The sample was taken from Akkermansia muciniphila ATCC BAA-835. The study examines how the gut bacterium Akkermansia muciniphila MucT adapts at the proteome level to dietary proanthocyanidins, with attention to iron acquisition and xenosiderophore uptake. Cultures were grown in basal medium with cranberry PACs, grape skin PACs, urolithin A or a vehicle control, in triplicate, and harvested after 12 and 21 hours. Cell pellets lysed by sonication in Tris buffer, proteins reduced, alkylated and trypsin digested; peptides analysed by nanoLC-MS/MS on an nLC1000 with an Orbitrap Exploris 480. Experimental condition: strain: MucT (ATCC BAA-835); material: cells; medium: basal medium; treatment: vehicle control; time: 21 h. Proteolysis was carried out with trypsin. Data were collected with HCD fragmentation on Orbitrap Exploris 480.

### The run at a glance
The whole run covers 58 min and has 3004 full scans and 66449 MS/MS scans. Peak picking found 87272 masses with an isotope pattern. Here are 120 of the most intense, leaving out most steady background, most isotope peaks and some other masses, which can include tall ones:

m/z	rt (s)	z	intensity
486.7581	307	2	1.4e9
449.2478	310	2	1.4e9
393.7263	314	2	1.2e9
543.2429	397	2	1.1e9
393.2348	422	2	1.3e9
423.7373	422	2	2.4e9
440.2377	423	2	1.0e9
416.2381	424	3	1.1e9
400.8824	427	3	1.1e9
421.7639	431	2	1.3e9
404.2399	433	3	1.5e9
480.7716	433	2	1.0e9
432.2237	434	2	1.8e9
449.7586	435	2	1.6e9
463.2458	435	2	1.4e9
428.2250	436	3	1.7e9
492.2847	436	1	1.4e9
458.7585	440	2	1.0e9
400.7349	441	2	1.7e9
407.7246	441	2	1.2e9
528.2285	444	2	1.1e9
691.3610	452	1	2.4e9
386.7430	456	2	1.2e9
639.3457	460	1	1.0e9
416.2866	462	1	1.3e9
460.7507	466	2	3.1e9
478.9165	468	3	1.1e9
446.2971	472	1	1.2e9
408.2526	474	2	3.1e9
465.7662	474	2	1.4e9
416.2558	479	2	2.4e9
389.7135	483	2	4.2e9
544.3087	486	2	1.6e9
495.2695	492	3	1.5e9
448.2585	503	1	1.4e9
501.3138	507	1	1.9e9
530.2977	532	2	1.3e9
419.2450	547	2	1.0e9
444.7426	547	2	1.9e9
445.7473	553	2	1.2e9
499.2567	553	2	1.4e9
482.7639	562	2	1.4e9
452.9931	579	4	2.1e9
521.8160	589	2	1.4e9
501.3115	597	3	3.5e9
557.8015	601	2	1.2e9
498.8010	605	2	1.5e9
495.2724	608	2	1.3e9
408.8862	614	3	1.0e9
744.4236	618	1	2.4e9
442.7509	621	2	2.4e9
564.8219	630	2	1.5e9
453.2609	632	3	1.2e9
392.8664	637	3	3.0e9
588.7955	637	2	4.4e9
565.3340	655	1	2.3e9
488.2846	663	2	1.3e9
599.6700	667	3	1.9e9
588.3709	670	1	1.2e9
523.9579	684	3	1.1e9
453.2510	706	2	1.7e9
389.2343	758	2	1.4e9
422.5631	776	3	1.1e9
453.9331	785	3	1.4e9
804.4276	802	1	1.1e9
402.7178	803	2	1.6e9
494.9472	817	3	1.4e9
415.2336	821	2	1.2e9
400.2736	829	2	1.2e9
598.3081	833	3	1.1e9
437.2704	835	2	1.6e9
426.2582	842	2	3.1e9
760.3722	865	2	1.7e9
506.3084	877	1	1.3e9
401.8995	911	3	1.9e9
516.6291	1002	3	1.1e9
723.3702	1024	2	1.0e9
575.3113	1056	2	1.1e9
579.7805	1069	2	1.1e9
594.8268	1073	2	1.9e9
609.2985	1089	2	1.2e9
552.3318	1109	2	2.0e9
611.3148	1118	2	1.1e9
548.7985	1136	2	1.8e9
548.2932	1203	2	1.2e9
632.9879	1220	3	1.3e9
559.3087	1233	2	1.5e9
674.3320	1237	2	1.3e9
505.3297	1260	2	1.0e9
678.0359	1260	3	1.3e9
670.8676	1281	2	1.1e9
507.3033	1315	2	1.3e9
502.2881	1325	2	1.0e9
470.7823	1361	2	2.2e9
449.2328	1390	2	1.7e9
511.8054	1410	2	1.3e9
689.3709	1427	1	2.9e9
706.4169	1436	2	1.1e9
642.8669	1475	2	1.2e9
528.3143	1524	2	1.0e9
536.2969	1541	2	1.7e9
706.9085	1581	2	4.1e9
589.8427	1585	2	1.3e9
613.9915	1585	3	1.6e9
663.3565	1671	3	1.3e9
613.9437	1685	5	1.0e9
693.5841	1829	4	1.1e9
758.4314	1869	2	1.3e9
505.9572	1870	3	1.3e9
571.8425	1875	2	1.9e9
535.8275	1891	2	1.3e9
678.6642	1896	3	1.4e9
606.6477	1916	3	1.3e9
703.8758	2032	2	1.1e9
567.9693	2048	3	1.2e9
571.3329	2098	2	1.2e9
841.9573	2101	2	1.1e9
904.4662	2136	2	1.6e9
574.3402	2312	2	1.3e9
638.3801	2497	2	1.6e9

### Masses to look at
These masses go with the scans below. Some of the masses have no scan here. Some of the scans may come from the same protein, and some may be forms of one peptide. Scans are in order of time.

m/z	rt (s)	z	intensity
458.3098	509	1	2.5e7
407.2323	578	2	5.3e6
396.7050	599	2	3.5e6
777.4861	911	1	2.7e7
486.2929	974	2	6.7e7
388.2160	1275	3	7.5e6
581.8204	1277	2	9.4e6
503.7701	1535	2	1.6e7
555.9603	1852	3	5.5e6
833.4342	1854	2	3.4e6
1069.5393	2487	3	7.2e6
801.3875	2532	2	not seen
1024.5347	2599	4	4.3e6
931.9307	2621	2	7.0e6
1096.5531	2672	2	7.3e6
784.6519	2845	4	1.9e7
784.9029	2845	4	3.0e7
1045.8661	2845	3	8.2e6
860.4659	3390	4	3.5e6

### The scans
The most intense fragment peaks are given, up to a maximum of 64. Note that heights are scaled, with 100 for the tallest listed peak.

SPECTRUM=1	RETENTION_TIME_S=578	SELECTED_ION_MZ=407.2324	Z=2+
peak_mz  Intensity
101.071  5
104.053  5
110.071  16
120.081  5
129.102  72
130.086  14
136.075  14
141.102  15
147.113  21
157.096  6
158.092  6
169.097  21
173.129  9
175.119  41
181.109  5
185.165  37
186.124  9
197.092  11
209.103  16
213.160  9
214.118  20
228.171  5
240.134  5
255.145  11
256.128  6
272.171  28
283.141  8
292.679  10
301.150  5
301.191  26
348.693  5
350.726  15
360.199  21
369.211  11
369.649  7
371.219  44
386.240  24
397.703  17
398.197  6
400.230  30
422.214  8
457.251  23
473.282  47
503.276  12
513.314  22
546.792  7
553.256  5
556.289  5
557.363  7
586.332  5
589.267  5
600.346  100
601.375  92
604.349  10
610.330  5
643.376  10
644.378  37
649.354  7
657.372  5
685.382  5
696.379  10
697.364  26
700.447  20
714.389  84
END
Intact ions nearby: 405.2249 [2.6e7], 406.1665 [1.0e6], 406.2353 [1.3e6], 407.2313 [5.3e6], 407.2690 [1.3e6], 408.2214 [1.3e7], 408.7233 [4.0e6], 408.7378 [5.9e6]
Suggested sequence: VNSLQPR
ID confidence: confident
Identified fragments: 101.071 -> imm(Q); 158.092 -> y1-NH3; 175.119 -> y1; 186.124 -> a2; 197.092 -> b2-NH3; 214.118 -> b2; 255.145 -> y2-NH3; 272.171 -> y2; 283.141 -> b3-H2O; 301.150 -> b3; 348.693 -> y6-H2O 2+; 400.230 -> y3; 513.314 -> y4; 600.346 -> y5; 696.379 -> y6-H2O; 697.364 -> y6-NH3; 714.389 -> y6
Looks chimeric with: IVKLGQR, 2+, precursor 407.27. Ions: 213.160 -> b2; 360.199 -> y3; 473.282 -> y4; 601.375 -> y5; 700.447 -> y6

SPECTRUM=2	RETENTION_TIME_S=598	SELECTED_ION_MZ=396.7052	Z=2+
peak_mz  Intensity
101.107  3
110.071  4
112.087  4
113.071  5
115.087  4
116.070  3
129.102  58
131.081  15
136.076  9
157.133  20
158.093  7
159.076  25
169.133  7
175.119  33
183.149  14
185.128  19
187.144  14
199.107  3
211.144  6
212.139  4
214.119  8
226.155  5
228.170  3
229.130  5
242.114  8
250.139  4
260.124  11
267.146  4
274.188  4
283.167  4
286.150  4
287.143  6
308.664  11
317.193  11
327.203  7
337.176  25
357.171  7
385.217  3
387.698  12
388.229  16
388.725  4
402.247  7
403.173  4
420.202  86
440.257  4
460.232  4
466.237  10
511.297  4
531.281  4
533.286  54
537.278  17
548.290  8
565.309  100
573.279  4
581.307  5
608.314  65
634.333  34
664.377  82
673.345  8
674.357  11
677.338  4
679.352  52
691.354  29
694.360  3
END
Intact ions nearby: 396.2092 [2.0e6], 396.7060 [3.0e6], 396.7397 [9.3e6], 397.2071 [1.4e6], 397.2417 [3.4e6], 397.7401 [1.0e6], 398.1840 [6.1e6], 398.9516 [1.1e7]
Suggested sequence: TGTLCAAR
ID confidence: confident
Identified fragments: 112.087 -> imm(R-NH3); 131.081 -> a2; 158.093 -> y1-NH3; 159.076 -> b2; 175.119 -> y1; 229.130 -> y2-NH3; 242.114 -> b3-H2O; 260.124 -> b3; 267.146 -> y5 2+; 308.664 -> y6-H2O 2+; 317.193 -> y3; 337.176 -> y7-H2O 2+; 387.698 -> precursor-H2O 2+; 403.173 -> y4-NH3; 420.202 -> y4; 533.286 -> y5; 634.333 -> y6; 673.345 -> y7-H2O; 691.354 -> y7
Looks chimeric with: IAAAYQR, 2+, precursor 396.72. Ions: 185.128 -> b2; 327.203 -> b4; 466.237 -> y3; 537.278 -> y4; 608.314 -> y5; 679.352 -> y6

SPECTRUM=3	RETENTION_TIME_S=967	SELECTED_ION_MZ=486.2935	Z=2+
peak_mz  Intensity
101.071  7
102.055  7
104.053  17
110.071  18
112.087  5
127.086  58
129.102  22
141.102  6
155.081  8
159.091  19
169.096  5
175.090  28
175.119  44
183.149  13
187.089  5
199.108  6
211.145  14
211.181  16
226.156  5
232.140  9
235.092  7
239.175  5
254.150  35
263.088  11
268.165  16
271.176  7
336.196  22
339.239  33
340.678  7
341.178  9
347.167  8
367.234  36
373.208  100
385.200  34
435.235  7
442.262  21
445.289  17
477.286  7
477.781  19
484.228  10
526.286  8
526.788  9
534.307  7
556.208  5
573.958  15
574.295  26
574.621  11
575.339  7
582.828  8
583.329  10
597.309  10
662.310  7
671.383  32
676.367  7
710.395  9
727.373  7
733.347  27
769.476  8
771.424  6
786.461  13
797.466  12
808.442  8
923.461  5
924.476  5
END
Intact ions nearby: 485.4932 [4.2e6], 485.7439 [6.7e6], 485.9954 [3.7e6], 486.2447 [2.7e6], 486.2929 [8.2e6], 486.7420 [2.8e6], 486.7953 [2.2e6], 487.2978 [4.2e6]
Suggested sequence: APLRVPYR
ID confidence: probable
Identified fragments: 112.087 -> imm(R-NH3); 141.102 -> a2; 169.096 -> b2; 175.119 -> y1; 435.235 -> y3; 442.262 -> y7-NH3 2+; 477.286 -> precursor-H2O 2+; 477.781 -> precursor-NH3 2+; 534.307 -> y4; 769.476 -> a7; 786.461 -> y6-NH3; 797.466 -> b7

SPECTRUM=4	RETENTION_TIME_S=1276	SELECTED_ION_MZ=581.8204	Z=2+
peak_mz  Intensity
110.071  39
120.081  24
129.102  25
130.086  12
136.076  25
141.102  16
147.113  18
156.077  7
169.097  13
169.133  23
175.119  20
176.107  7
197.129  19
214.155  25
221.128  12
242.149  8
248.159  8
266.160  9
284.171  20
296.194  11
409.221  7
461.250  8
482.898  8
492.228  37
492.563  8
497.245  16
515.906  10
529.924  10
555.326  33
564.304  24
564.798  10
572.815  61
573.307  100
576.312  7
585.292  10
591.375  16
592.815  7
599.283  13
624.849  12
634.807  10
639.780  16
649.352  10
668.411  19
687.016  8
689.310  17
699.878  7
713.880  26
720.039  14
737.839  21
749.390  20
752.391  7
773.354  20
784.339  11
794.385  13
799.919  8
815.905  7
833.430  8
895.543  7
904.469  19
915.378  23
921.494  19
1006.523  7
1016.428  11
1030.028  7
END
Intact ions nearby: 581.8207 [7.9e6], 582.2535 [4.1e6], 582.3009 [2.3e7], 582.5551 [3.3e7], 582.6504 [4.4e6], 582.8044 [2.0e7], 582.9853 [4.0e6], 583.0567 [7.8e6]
Suggested sequence: QIAGSDFLRR
ID confidence: probable
Identified fragments: 120.081 -> imm(F); 175.119 -> y1; 214.155 -> a2; 242.149 -> b2; 461.250 -> y8 2+; 572.815 -> precursor-H2O 2+; 573.307 -> precursor-NH3 2+; 591.375 -> y4; 833.430 -> y7-NH3; 904.469 -> y8-NH3; 921.494 -> y8

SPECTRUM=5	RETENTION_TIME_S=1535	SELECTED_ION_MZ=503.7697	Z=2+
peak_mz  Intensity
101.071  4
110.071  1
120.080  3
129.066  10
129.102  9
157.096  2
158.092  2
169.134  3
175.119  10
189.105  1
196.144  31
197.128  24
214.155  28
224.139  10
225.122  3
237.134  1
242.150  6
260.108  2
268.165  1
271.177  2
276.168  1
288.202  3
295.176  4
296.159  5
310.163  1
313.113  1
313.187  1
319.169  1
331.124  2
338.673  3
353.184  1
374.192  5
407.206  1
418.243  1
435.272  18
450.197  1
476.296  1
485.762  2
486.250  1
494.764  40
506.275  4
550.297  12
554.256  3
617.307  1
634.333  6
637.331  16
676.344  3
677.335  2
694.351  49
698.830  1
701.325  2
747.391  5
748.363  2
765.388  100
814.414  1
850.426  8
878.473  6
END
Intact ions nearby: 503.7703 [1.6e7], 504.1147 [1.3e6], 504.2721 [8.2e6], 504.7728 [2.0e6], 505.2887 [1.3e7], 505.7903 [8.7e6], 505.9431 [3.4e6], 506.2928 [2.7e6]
Relative to scan 4, this peptide measures about 156.10 Da lighter. Shared peaks include scan 4's b2 and y1. Shifted by that mass: scan 4's y4 to 435.272 (y3 here), y8 to 765.388 (y7 here).
Suggested sequence: QIAGSDFLR
ID confidence: confident
Identified fragments: 101.071 -> a1; 120.080 -> imm(F); 129.066 -> AG internal; 158.092 -> y1-NH3; 175.119 -> y1; 214.155 -> a2; 224.139 -> b2-H2O; 225.122 -> b2-NH3; 242.150 -> b2; 271.177 -> y2-NH3; 288.202 -> y2; 295.176 -> b3-H2O; 296.159 -> b3-NH3; 310.163 -> y5-H2O 2+; 313.187 -> b3; 319.169 -> y5 2+; 331.124 -> AGSD internal; 338.673 -> y6-H2O 2+; 353.184 -> b4-NH3; 374.192 -> y7-H2O 2+; 418.243 -> y3-NH3; 435.272 -> y3; 494.764 -> precursor-H2O 2+; 550.297 -> y4; 554.256 -> b6-H2O; 637.331 -> y5; 676.344 -> y6-H2O; 694.351 -> y6; 701.325 -> b7-H2O; 748.363 -> y7-NH3; 765.388 -> y7; 814.414 -> b8-H2O; 878.473 -> y8
Looks chimeric with: GVCLQVMTR, 2+, precursor 503.76. Ions: 157.096 -> b2; 260.108 -> b3; 276.168 -> y2; 407.206 -> y3; 506.275 -> y4; 634.333 -> y5; 850.426 -> y7

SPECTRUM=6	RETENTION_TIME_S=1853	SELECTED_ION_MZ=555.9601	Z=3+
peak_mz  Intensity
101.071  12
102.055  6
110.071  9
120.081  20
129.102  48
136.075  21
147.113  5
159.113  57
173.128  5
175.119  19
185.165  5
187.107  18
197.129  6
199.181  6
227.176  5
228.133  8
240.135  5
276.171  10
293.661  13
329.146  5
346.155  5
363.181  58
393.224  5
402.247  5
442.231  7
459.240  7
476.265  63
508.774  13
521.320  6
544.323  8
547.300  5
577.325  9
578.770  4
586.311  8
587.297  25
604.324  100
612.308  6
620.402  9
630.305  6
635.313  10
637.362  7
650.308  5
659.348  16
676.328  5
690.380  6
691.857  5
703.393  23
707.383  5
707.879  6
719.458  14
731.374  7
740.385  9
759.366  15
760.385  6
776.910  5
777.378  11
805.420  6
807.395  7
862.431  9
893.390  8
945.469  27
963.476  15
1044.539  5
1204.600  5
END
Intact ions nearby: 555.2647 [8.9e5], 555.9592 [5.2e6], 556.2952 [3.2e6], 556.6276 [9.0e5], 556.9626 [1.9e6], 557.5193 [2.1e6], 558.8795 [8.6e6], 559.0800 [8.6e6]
Suggested sequence: SVFKLDDGTVQLGMR
ID confidence: confident
Identified fragments: 101.071 -> imm(Q); 120.081 -> imm(F); 159.113 -> a2; 175.119 -> y1; 187.107 -> b2; 228.133 -> VQ internal; 276.171 -> FK internal; 346.155 -> y3-NH3; 363.181 -> y3; 459.240 -> y4-NH3; 476.265 -> y4; 587.297 -> y5-NH3; 604.324 -> y5; 690.380 -> b6; 703.393 -> y6; 731.374 -> y13-H2O 2+; 740.385 -> y13 2+; 862.431 -> b8; 945.469 -> b9-H2O; 963.476 -> b9; 1044.539 -> b10-H2O; 1204.600 -> y11

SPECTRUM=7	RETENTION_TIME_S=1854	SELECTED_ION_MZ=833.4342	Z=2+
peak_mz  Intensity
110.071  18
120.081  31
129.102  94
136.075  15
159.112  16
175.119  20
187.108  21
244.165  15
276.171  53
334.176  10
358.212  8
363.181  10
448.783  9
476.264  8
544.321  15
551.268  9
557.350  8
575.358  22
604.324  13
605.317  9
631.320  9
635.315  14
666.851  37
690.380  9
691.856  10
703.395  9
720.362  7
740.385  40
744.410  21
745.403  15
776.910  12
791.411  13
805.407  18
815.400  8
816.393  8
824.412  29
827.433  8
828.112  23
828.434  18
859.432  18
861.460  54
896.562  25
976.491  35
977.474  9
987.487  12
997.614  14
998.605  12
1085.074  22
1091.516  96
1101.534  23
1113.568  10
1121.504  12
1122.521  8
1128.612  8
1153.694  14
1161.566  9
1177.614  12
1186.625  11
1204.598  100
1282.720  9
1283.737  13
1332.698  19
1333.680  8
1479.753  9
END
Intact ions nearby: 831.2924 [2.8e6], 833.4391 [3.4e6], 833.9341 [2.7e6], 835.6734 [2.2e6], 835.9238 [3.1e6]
Same neutral mass as scan 6, at another charge and at about the same time. Shared peaks include scan 6's b6, y1, y3, y4, y5, y6, y11 and y13 2+.
Suggested sequence: SVFKLDDGTVQLGMR
ID confidence: confident
Identified fragments: 120.081 -> imm(F); 159.112 -> a2; 175.119 -> y1; 187.108 -> b2; 276.171 -> FK internal; 334.176 -> b3; 363.181 -> y3; 476.264 -> y4; 557.350 -> b5-H2O; 575.358 -> b5; 604.324 -> y5; 666.851 -> y12 2+; 690.380 -> b6; 703.395 -> y6; 740.385 -> y13 2+; 805.407 -> b7; 861.460 -> y8; 976.491 -> y9; 1091.516 -> y10; 1204.598 -> y11; 1332.698 -> y12; 1479.753 -> y13

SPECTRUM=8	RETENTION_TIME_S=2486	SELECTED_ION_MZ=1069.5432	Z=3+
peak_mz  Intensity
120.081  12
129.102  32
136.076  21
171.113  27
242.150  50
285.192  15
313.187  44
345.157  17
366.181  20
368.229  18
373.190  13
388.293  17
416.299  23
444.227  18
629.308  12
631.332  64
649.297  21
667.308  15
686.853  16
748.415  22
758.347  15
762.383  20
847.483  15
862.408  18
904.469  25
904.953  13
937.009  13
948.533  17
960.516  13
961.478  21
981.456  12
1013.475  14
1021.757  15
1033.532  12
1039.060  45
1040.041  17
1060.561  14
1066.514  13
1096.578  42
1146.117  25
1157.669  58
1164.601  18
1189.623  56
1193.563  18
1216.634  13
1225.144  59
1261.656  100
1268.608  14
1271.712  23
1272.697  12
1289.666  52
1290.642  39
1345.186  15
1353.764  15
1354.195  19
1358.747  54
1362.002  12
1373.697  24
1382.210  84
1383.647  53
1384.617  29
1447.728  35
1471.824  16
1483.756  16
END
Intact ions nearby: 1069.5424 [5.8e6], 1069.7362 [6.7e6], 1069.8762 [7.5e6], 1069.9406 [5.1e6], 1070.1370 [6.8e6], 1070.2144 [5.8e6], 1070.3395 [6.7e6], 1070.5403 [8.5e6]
Suggested sequence: VAAAMGQEASVDGFLNGLNSLKEAC[+71.0371]GVDKLK
ID confidence: unlikely
Identified fragments: 120.081 -> imm(F); 129.102 -> y1-H2O; 171.113 -> b2; 242.150 -> b3; 285.192 -> a4; 313.187 -> b4; 345.157 -> AAAM internal; 388.293 -> y3; 444.227 -> b5; 629.308 -> b7; 758.347 -> b8; 937.009 -> y17 2+; 1033.532 -> y9; 1039.060 -> y19 2+; 1096.578 -> y20 2+; 1146.117 -> y21 2+; 1189.623 -> y22 2+; 1216.634 -> y23-NH3 2+; 1225.144 -> y23 2+; 1289.666 -> y24 2+; 1345.186 -> y25-NH3 2+; 1373.697 -> y26-NH3 2+; 1382.210 -> y26 2+; 1447.728 -> y27 2+

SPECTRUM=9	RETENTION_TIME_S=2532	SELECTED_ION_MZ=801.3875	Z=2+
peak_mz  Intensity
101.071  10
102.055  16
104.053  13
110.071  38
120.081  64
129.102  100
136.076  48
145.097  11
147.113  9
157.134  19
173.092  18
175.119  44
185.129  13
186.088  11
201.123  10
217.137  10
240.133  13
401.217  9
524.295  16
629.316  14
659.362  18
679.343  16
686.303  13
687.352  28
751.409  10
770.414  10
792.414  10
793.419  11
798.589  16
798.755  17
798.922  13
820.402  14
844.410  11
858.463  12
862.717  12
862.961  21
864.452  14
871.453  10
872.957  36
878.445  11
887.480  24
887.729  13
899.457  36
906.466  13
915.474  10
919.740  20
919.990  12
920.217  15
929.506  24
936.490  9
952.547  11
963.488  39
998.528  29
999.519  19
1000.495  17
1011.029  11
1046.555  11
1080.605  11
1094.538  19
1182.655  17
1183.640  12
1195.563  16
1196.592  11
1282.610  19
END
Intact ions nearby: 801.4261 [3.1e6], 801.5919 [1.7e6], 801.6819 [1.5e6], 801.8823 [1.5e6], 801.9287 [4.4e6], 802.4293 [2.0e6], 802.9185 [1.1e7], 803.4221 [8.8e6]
Suggested sequence: TAFSTMGNLFELDR
ID confidence: confident
Identified fragments: 102.055 -> imm(E); 104.053 -> imm(M); 120.081 -> imm(F); 145.097 -> a2; 173.092 -> b2; 175.119 -> y1; 679.343 -> y5; 906.466 -> y7; 963.488 -> y8; 1094.538 -> y9; 1282.610 -> y11

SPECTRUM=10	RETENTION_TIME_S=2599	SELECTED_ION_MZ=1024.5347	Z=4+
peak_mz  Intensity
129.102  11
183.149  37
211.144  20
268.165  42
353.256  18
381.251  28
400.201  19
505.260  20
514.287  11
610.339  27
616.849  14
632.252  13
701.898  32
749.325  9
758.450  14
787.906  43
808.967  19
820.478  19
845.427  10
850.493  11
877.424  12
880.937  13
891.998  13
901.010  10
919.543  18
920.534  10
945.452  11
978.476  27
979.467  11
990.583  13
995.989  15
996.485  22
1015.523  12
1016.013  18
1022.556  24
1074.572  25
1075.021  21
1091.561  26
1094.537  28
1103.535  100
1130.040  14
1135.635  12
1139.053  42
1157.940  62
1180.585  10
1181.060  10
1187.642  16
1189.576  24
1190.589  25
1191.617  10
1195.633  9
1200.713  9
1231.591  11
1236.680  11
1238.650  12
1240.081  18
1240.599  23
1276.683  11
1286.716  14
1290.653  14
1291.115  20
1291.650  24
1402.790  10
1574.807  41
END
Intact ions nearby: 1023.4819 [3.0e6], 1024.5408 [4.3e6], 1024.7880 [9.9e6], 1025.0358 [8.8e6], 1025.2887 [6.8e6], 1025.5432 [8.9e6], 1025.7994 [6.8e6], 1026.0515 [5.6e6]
Suggested sequence: GLPIPC[+71.0371]KPLPIVCITTTAGTGTEADPWTVITKEDTQEK
ID confidence: likely
Identified fragments: 129.102 -> y1-H2O; 183.149 -> LP-CO internal; 211.144 -> LP internal; 268.165 -> b3; 353.256 -> a4; 381.251 -> b4; 400.201 -> PC[+71.0371]K internal; 505.260 -> y4; 610.339 -> PIPC[+71.0371]K internal; 701.898 -> b13 2+; 749.325 -> y6; 758.450 -> b14 2+; 787.906 -> y13 2+; 808.967 -> b15 2+; 845.427 -> y14 2+; 850.493 -> b16-H2O 2+; 877.424 -> y7; 880.937 -> y15 2+; 901.010 -> b17-H2O 2+; 945.452 -> y16 2+; 978.476 -> y8; 990.583 -> b9; 995.989 -> y17 2+; 996.485 -> y17 2+ isotope; 1075.021 -> y19 2+; 1091.561 -> y9; 1094.537 -> y20-H2O 2+; 1103.535 -> y20 2+; 1130.040 -> y21-H2O 2+; 1139.053 -> y21 2+; 1180.585 -> y22-H2O 2+; 1181.060 -> y22-NH3 2+; 1189.576 -> y22 2+; 1200.713 -> b11; 1231.591 -> y23-NH3 2+; 1240.081 -> y23 2+; 1291.650 -> y11; 1402.790 -> b13; 1574.807 -> y13

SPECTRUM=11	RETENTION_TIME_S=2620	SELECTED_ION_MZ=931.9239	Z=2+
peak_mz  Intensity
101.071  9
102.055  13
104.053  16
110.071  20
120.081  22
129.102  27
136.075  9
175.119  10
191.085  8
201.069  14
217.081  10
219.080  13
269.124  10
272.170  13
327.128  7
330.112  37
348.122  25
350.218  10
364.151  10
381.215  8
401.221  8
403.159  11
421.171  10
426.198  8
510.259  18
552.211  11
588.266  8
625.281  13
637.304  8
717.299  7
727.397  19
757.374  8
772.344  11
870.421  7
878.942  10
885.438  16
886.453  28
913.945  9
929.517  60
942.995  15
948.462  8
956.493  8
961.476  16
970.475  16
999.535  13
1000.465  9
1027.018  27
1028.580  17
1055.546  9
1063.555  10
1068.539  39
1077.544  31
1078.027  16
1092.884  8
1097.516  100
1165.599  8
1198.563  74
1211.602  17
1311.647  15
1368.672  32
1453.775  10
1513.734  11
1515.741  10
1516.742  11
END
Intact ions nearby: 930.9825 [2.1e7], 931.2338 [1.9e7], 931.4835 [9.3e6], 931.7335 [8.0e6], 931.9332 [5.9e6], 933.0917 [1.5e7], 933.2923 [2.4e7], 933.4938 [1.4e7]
Suggested sequence: MSEFGITPDLFDEYAK
ID confidence: probable
Identified fragments: 102.055 -> imm(E); 104.053 -> imm(M); 120.081 -> imm(F); 129.102 -> y1-H2O; 136.075 -> imm(Y); 191.085 -> a2; 201.069 -> b2-H2O; 217.081 -> SE internal; 219.080 -> b2; 330.112 -> b3-H2O; 348.122 -> b3; 364.151 -> SEF internal; 381.215 -> y3; 421.171 -> SEFG internal; 510.259 -> y4; 552.211 -> b5; 588.266 -> PDLFD internal; 625.281 -> y5; 772.344 -> y6; 885.438 -> y7; 1000.465 -> y8; 1097.516 -> y9; 1198.563 -> y10; 1311.647 -> y11; 1368.672 -> y12; 1515.741 -> y13; 1516.742 -> y13 isotope

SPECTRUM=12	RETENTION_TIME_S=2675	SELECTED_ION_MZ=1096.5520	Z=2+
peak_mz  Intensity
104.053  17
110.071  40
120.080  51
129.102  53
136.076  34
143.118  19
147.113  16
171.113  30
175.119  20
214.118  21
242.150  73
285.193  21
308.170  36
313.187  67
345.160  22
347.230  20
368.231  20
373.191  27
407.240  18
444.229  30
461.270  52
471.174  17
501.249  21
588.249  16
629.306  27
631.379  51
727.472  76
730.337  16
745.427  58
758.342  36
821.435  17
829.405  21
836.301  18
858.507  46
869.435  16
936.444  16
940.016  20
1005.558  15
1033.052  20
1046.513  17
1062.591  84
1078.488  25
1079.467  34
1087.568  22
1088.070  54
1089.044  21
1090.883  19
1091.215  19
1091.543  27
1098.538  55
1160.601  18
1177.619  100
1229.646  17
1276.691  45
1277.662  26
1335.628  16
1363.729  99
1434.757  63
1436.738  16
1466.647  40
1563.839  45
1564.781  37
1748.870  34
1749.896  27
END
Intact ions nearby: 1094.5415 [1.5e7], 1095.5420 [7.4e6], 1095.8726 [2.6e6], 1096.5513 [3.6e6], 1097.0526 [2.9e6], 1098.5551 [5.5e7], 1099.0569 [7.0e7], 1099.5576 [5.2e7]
Suggested sequence: VAAAMGQEASVDGFLNGLNSLK
ID confidence: confident
Identified fragments: 104.053 -> imm(M); 120.080 -> imm(F); 129.102 -> y1-H2O; 143.118 -> a2; 147.113 -> y1; 171.113 -> b2; 214.118 -> AAA internal; 242.150 -> b3; 285.193 -> a4; 313.187 -> b4; 345.160 -> AAAM internal; 347.230 -> y3; 444.229 -> b5; 461.270 -> y4; 501.249 -> b6; 629.306 -> b7; 631.379 -> y6; 745.427 -> y7; 758.342 -> b8; 858.507 -> y8; 1005.558 -> y9; 1062.591 -> y10; 1087.568 -> precursor-H2O 2+; 1088.070 -> precursor-H2O 2+ isotope; 1160.601 -> y11-NH3; 1177.619 -> y11; 1276.691 -> y12; 1363.729 -> y13; 1434.757 -> y14; 1748.870 -> y17

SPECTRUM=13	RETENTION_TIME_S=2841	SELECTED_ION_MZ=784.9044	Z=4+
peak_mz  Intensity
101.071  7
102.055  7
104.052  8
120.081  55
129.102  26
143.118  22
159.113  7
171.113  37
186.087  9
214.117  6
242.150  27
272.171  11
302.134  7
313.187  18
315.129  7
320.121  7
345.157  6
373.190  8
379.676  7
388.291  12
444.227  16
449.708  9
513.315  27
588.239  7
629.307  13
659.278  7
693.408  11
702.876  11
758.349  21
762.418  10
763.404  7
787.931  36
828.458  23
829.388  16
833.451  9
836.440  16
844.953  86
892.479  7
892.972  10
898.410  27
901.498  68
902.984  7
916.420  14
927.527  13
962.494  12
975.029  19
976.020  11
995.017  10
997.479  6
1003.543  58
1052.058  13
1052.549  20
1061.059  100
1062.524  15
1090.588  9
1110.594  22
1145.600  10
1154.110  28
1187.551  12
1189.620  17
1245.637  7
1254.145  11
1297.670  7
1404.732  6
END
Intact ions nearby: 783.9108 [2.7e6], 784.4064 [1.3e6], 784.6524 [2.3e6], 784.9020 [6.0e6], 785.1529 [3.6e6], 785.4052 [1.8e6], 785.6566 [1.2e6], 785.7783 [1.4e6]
Suggested sequence: VAAAMGQEASVDGFLDGLNSLKEACGVDKLK
ID confidence: probable
Identified fragments: 101.071 -> imm(Q); 102.055 -> imm(E); 104.052 -> imm(M); 120.081 -> imm(F); 129.102 -> y1-H2O; 143.118 -> a2; 171.113 -> b2; 186.087 -> GQ internal; 214.117 -> AAA internal; 242.150 -> b3; 302.134 -> SVD internal; 313.187 -> b4; 315.129 -> GQE internal; 320.121 -> DGF internal; 345.157 -> AAAM internal; 388.291 -> y3; 444.227 -> b5; 629.307 -> b7; 702.876 -> y13 2+; 758.349 -> b8; 762.418 -> y7; 787.931 -> y15 2+; 829.388 -> b9; 833.451 -> y8; 836.440 -> y16-H2O 2+; 892.972 -> y17-H2O 2+; 898.410 -> b10-H2O; 916.420 -> b10; 962.494 -> y9; 995.017 -> y19-H2O 2+; 997.479 -> b30 3+; 1052.549 -> y20-H2O 2+; 1090.588 -> y10; 1145.600 -> y22-H2O 2+; 1245.637 -> y24-H2O 2+

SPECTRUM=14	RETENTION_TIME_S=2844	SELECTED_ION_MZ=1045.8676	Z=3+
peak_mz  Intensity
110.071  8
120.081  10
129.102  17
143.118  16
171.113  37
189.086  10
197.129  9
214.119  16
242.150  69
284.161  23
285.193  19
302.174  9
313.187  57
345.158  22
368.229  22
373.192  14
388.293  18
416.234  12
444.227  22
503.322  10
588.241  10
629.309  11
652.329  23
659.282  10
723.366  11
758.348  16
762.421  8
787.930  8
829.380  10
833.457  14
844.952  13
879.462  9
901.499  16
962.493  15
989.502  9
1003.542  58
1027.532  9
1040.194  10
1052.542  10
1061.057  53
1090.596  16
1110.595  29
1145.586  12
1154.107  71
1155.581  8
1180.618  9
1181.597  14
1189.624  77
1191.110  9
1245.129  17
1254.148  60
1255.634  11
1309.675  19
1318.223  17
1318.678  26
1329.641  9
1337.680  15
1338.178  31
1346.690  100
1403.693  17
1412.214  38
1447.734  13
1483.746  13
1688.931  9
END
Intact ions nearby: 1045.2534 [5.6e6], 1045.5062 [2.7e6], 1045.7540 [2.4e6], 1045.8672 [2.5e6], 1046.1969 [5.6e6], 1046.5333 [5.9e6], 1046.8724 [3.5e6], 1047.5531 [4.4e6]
Against scan 12, this peptide measures about 943.49 Da heavier. Shared peaks include scan 12's b2, b3, b4, b5, b7 and b8. Shifted by that mass: that scan's y1 to 1090.596 (y10 here), y7 to 1688.931 (y16 here).
Suggested sequence: VAAAMGQEASVDGFLNGLNSLKEACGVDKLK
ID confidence: confident
Identified fragments: 120.081 -> imm(F); 129.102 -> y1-H2O; 143.118 -> a2; 171.113 -> b2; 214.119 -> AAA internal; 242.150 -> b3; 285.193 -> a4; 313.187 -> b4; 345.158 -> AAAM internal; 388.293 -> y3; 416.234 -> a5; 444.227 -> b5; 503.322 -> y4; 629.309 -> b7; 758.348 -> b8; 762.421 -> y7; 787.930 -> y15 2+; 829.380 -> b9; 833.457 -> y8; 844.952 -> y16 2+; 901.499 -> y17 2+; 962.493 -> y9; 1003.542 -> y19 2+; 1040.194 -> precursor-NH3 3+; 1052.542 -> y20-NH3 2+; 1061.057 -> y20 2+; 1090.596 -> y10; 1110.595 -> y21 2+; 1145.586 -> y22-NH3 2+; 1154.107 -> y22 2+; 1180.618 -> y23-H2O 2+; 1189.624 -> y23 2+; 1245.129 -> y24-H2O 2+; 1254.148 -> y24 2+; 1309.675 -> y25-NH3 2+; 1337.680 -> y26-H2O 2+; 1338.178 -> y26-NH3 2+; 1346.690 -> y26 2+; 1403.693 -> y27-NH3 2+; 1412.214 -> y27 2+; 1447.734 -> y28 2+; 1688.931 -> y16
Looks chimeric with: TSIIGDDIAWIWPHEDGTFHAINPENGYFGVAPGTSYK, 4+, precursor 1044.75. Ions: 189.086 -> b2; 302.174 -> b3; 652.329 -> y6; 723.366 -> y7; 879.462 -> y9

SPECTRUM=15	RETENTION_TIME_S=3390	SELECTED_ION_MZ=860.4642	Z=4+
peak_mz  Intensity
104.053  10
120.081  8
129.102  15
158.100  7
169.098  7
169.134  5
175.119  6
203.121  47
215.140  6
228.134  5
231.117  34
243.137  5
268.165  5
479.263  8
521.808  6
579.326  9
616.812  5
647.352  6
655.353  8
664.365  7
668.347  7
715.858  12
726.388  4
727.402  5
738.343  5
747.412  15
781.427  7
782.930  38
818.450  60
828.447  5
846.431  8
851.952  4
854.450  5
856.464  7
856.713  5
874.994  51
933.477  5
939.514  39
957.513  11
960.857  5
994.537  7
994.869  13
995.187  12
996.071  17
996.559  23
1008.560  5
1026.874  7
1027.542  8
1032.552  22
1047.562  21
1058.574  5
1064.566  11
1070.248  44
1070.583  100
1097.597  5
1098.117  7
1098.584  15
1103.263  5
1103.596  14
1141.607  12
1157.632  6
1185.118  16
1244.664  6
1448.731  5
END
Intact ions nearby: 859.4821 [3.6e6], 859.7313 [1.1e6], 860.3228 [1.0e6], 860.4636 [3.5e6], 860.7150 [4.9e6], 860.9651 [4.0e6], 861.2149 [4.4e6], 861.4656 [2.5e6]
Suggested sequence: MVINTLRELSSTCLEIAASIGRDAILNHLER
ID confidence: confident
Identified fragments: 104.053 -> imm(M); 175.119 -> y1; 203.121 -> a2; 215.140 -> TL internal; 228.134 -> IN internal; 231.117 -> b2; 479.263 -> b8 2+; 579.326 -> b10 2+; 647.352 -> y11 2+; 655.353 -> b6-NH3; 664.365 -> y18 3+; 668.347 -> y5; 715.858 -> b13-H2O 2+; 747.412 -> y13 2+; 781.427 -> y6; 782.930 -> y14 2+; 818.450 -> y15 2+; 874.994 -> y16 2+; 939.514 -> y17 2+; 957.513 -> b8; 960.857 -> y26 3+; 994.537 -> y27 3+; 994.869 -> y27 3+ isotope; 996.071 -> y18 2+; 1032.552 -> y28 3+; 1047.562 -> y19 2+; 1064.566 -> b20-H2O 2+; 1070.248 -> y29 3+; 1070.583 -> b9; 1103.263 -> y30 3+; 1103.596 -> y30 3+ isotope; 1141.607 -> y21 2+; 1157.632 -> b10; 1185.118 -> y22 2+; 1244.664 -> b11; 1448.731 -> b13

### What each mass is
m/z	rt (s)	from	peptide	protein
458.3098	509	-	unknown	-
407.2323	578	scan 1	VNSLQPR	Phospholipid/glycerol acyltransferase (B2UMX2)
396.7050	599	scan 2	TGTLCAAR	Phospholipid/glycerol acyltransferase (B2UMX2)
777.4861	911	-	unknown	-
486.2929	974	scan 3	APLRVPYR	Phospholipid/glycerol acyltransferase (B2UMX2)
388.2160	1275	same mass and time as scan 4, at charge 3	QIAGSDFLRR	Phospholipid/glycerol acyltransferase (B2UMX2)
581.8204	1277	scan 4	QIAGSDFLRR	Phospholipid/glycerol acyltransferase (B2UMX2)
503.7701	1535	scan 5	QIAGSDFLR	Phospholipid/glycerol acyltransferase (B2UMX2)
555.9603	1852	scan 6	SVFKLDDGTVQLGMR	Phospholipid/glycerol acyltransferase (B2UMX2)
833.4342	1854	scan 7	SVFKLDDGTVQLGMR	Phospholipid/glycerol acyltransferase (B2UMX2)
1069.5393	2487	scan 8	VAAAMGQEASVDGFLNGLNSLKEAC[+71.0371]GVDKLK (only a guess)	Iron-containing alcohol dehydrogenase (B2UNK9), if the peptide is right
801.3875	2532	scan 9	TAFSTMGNLFELDR	Iron-containing alcohol dehydrogenase (B2UNK9)
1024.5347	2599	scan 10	GLPIPC[+71.0371]KPLPIVCITTTAGTGTEADPWTVITKEDTQEK (uncertain)	Iron-containing alcohol dehydrogenase (B2UNK9), if the peptide is right
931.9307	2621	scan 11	MSEFGITPDLFDEYAK	Iron-containing alcohol dehydrogenase (B2UNK9)
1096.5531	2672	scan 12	VAAAMGQEASVDGFLNGLNSLK	Iron-containing alcohol dehydrogenase (B2UNK9)
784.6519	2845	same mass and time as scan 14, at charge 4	VAAAMGQEASVDGFLNGLNSLKEACGVDKLK	Iron-containing alcohol dehydrogenase (B2UNK9)
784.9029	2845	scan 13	VAAAMGQEASVDGFLDGLNSLKEACGVDKLK	Iron-containing alcohol dehydrogenase (B2UNK9) (or a close relative)
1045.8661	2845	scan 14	VAAAMGQEASVDGFLNGLNSLKEACGVDKLK	Iron-containing alcohol dehydrogenase (B2UNK9)
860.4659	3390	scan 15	MVINTLRELSSTCLEIAASIGRDAILNHLER	Phospholipid/glycerol acyltransferase (B2UMX2)

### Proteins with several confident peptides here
- Scans 1, 2, 3, 4, 5, 6, 7 and 15: 7 peptides of Phospholipid/glycerol acyltransferase (Amuc_0339, B2UMX2). These scans cover residues 547-554, 592-599, 617-647, 712-718, 763-772 and 820-834 of its 888 residues.
- Scans 9, 11, 12, 13 and 14: 5 peptides of Iron-containing alcohol dehydrogenase (Amuc_1911, B2UNK9). These scans cover residues 309-369 of its 386 residues. 1 of the peptides could also come from a close relative. Scans 8 and 10 may belong here too.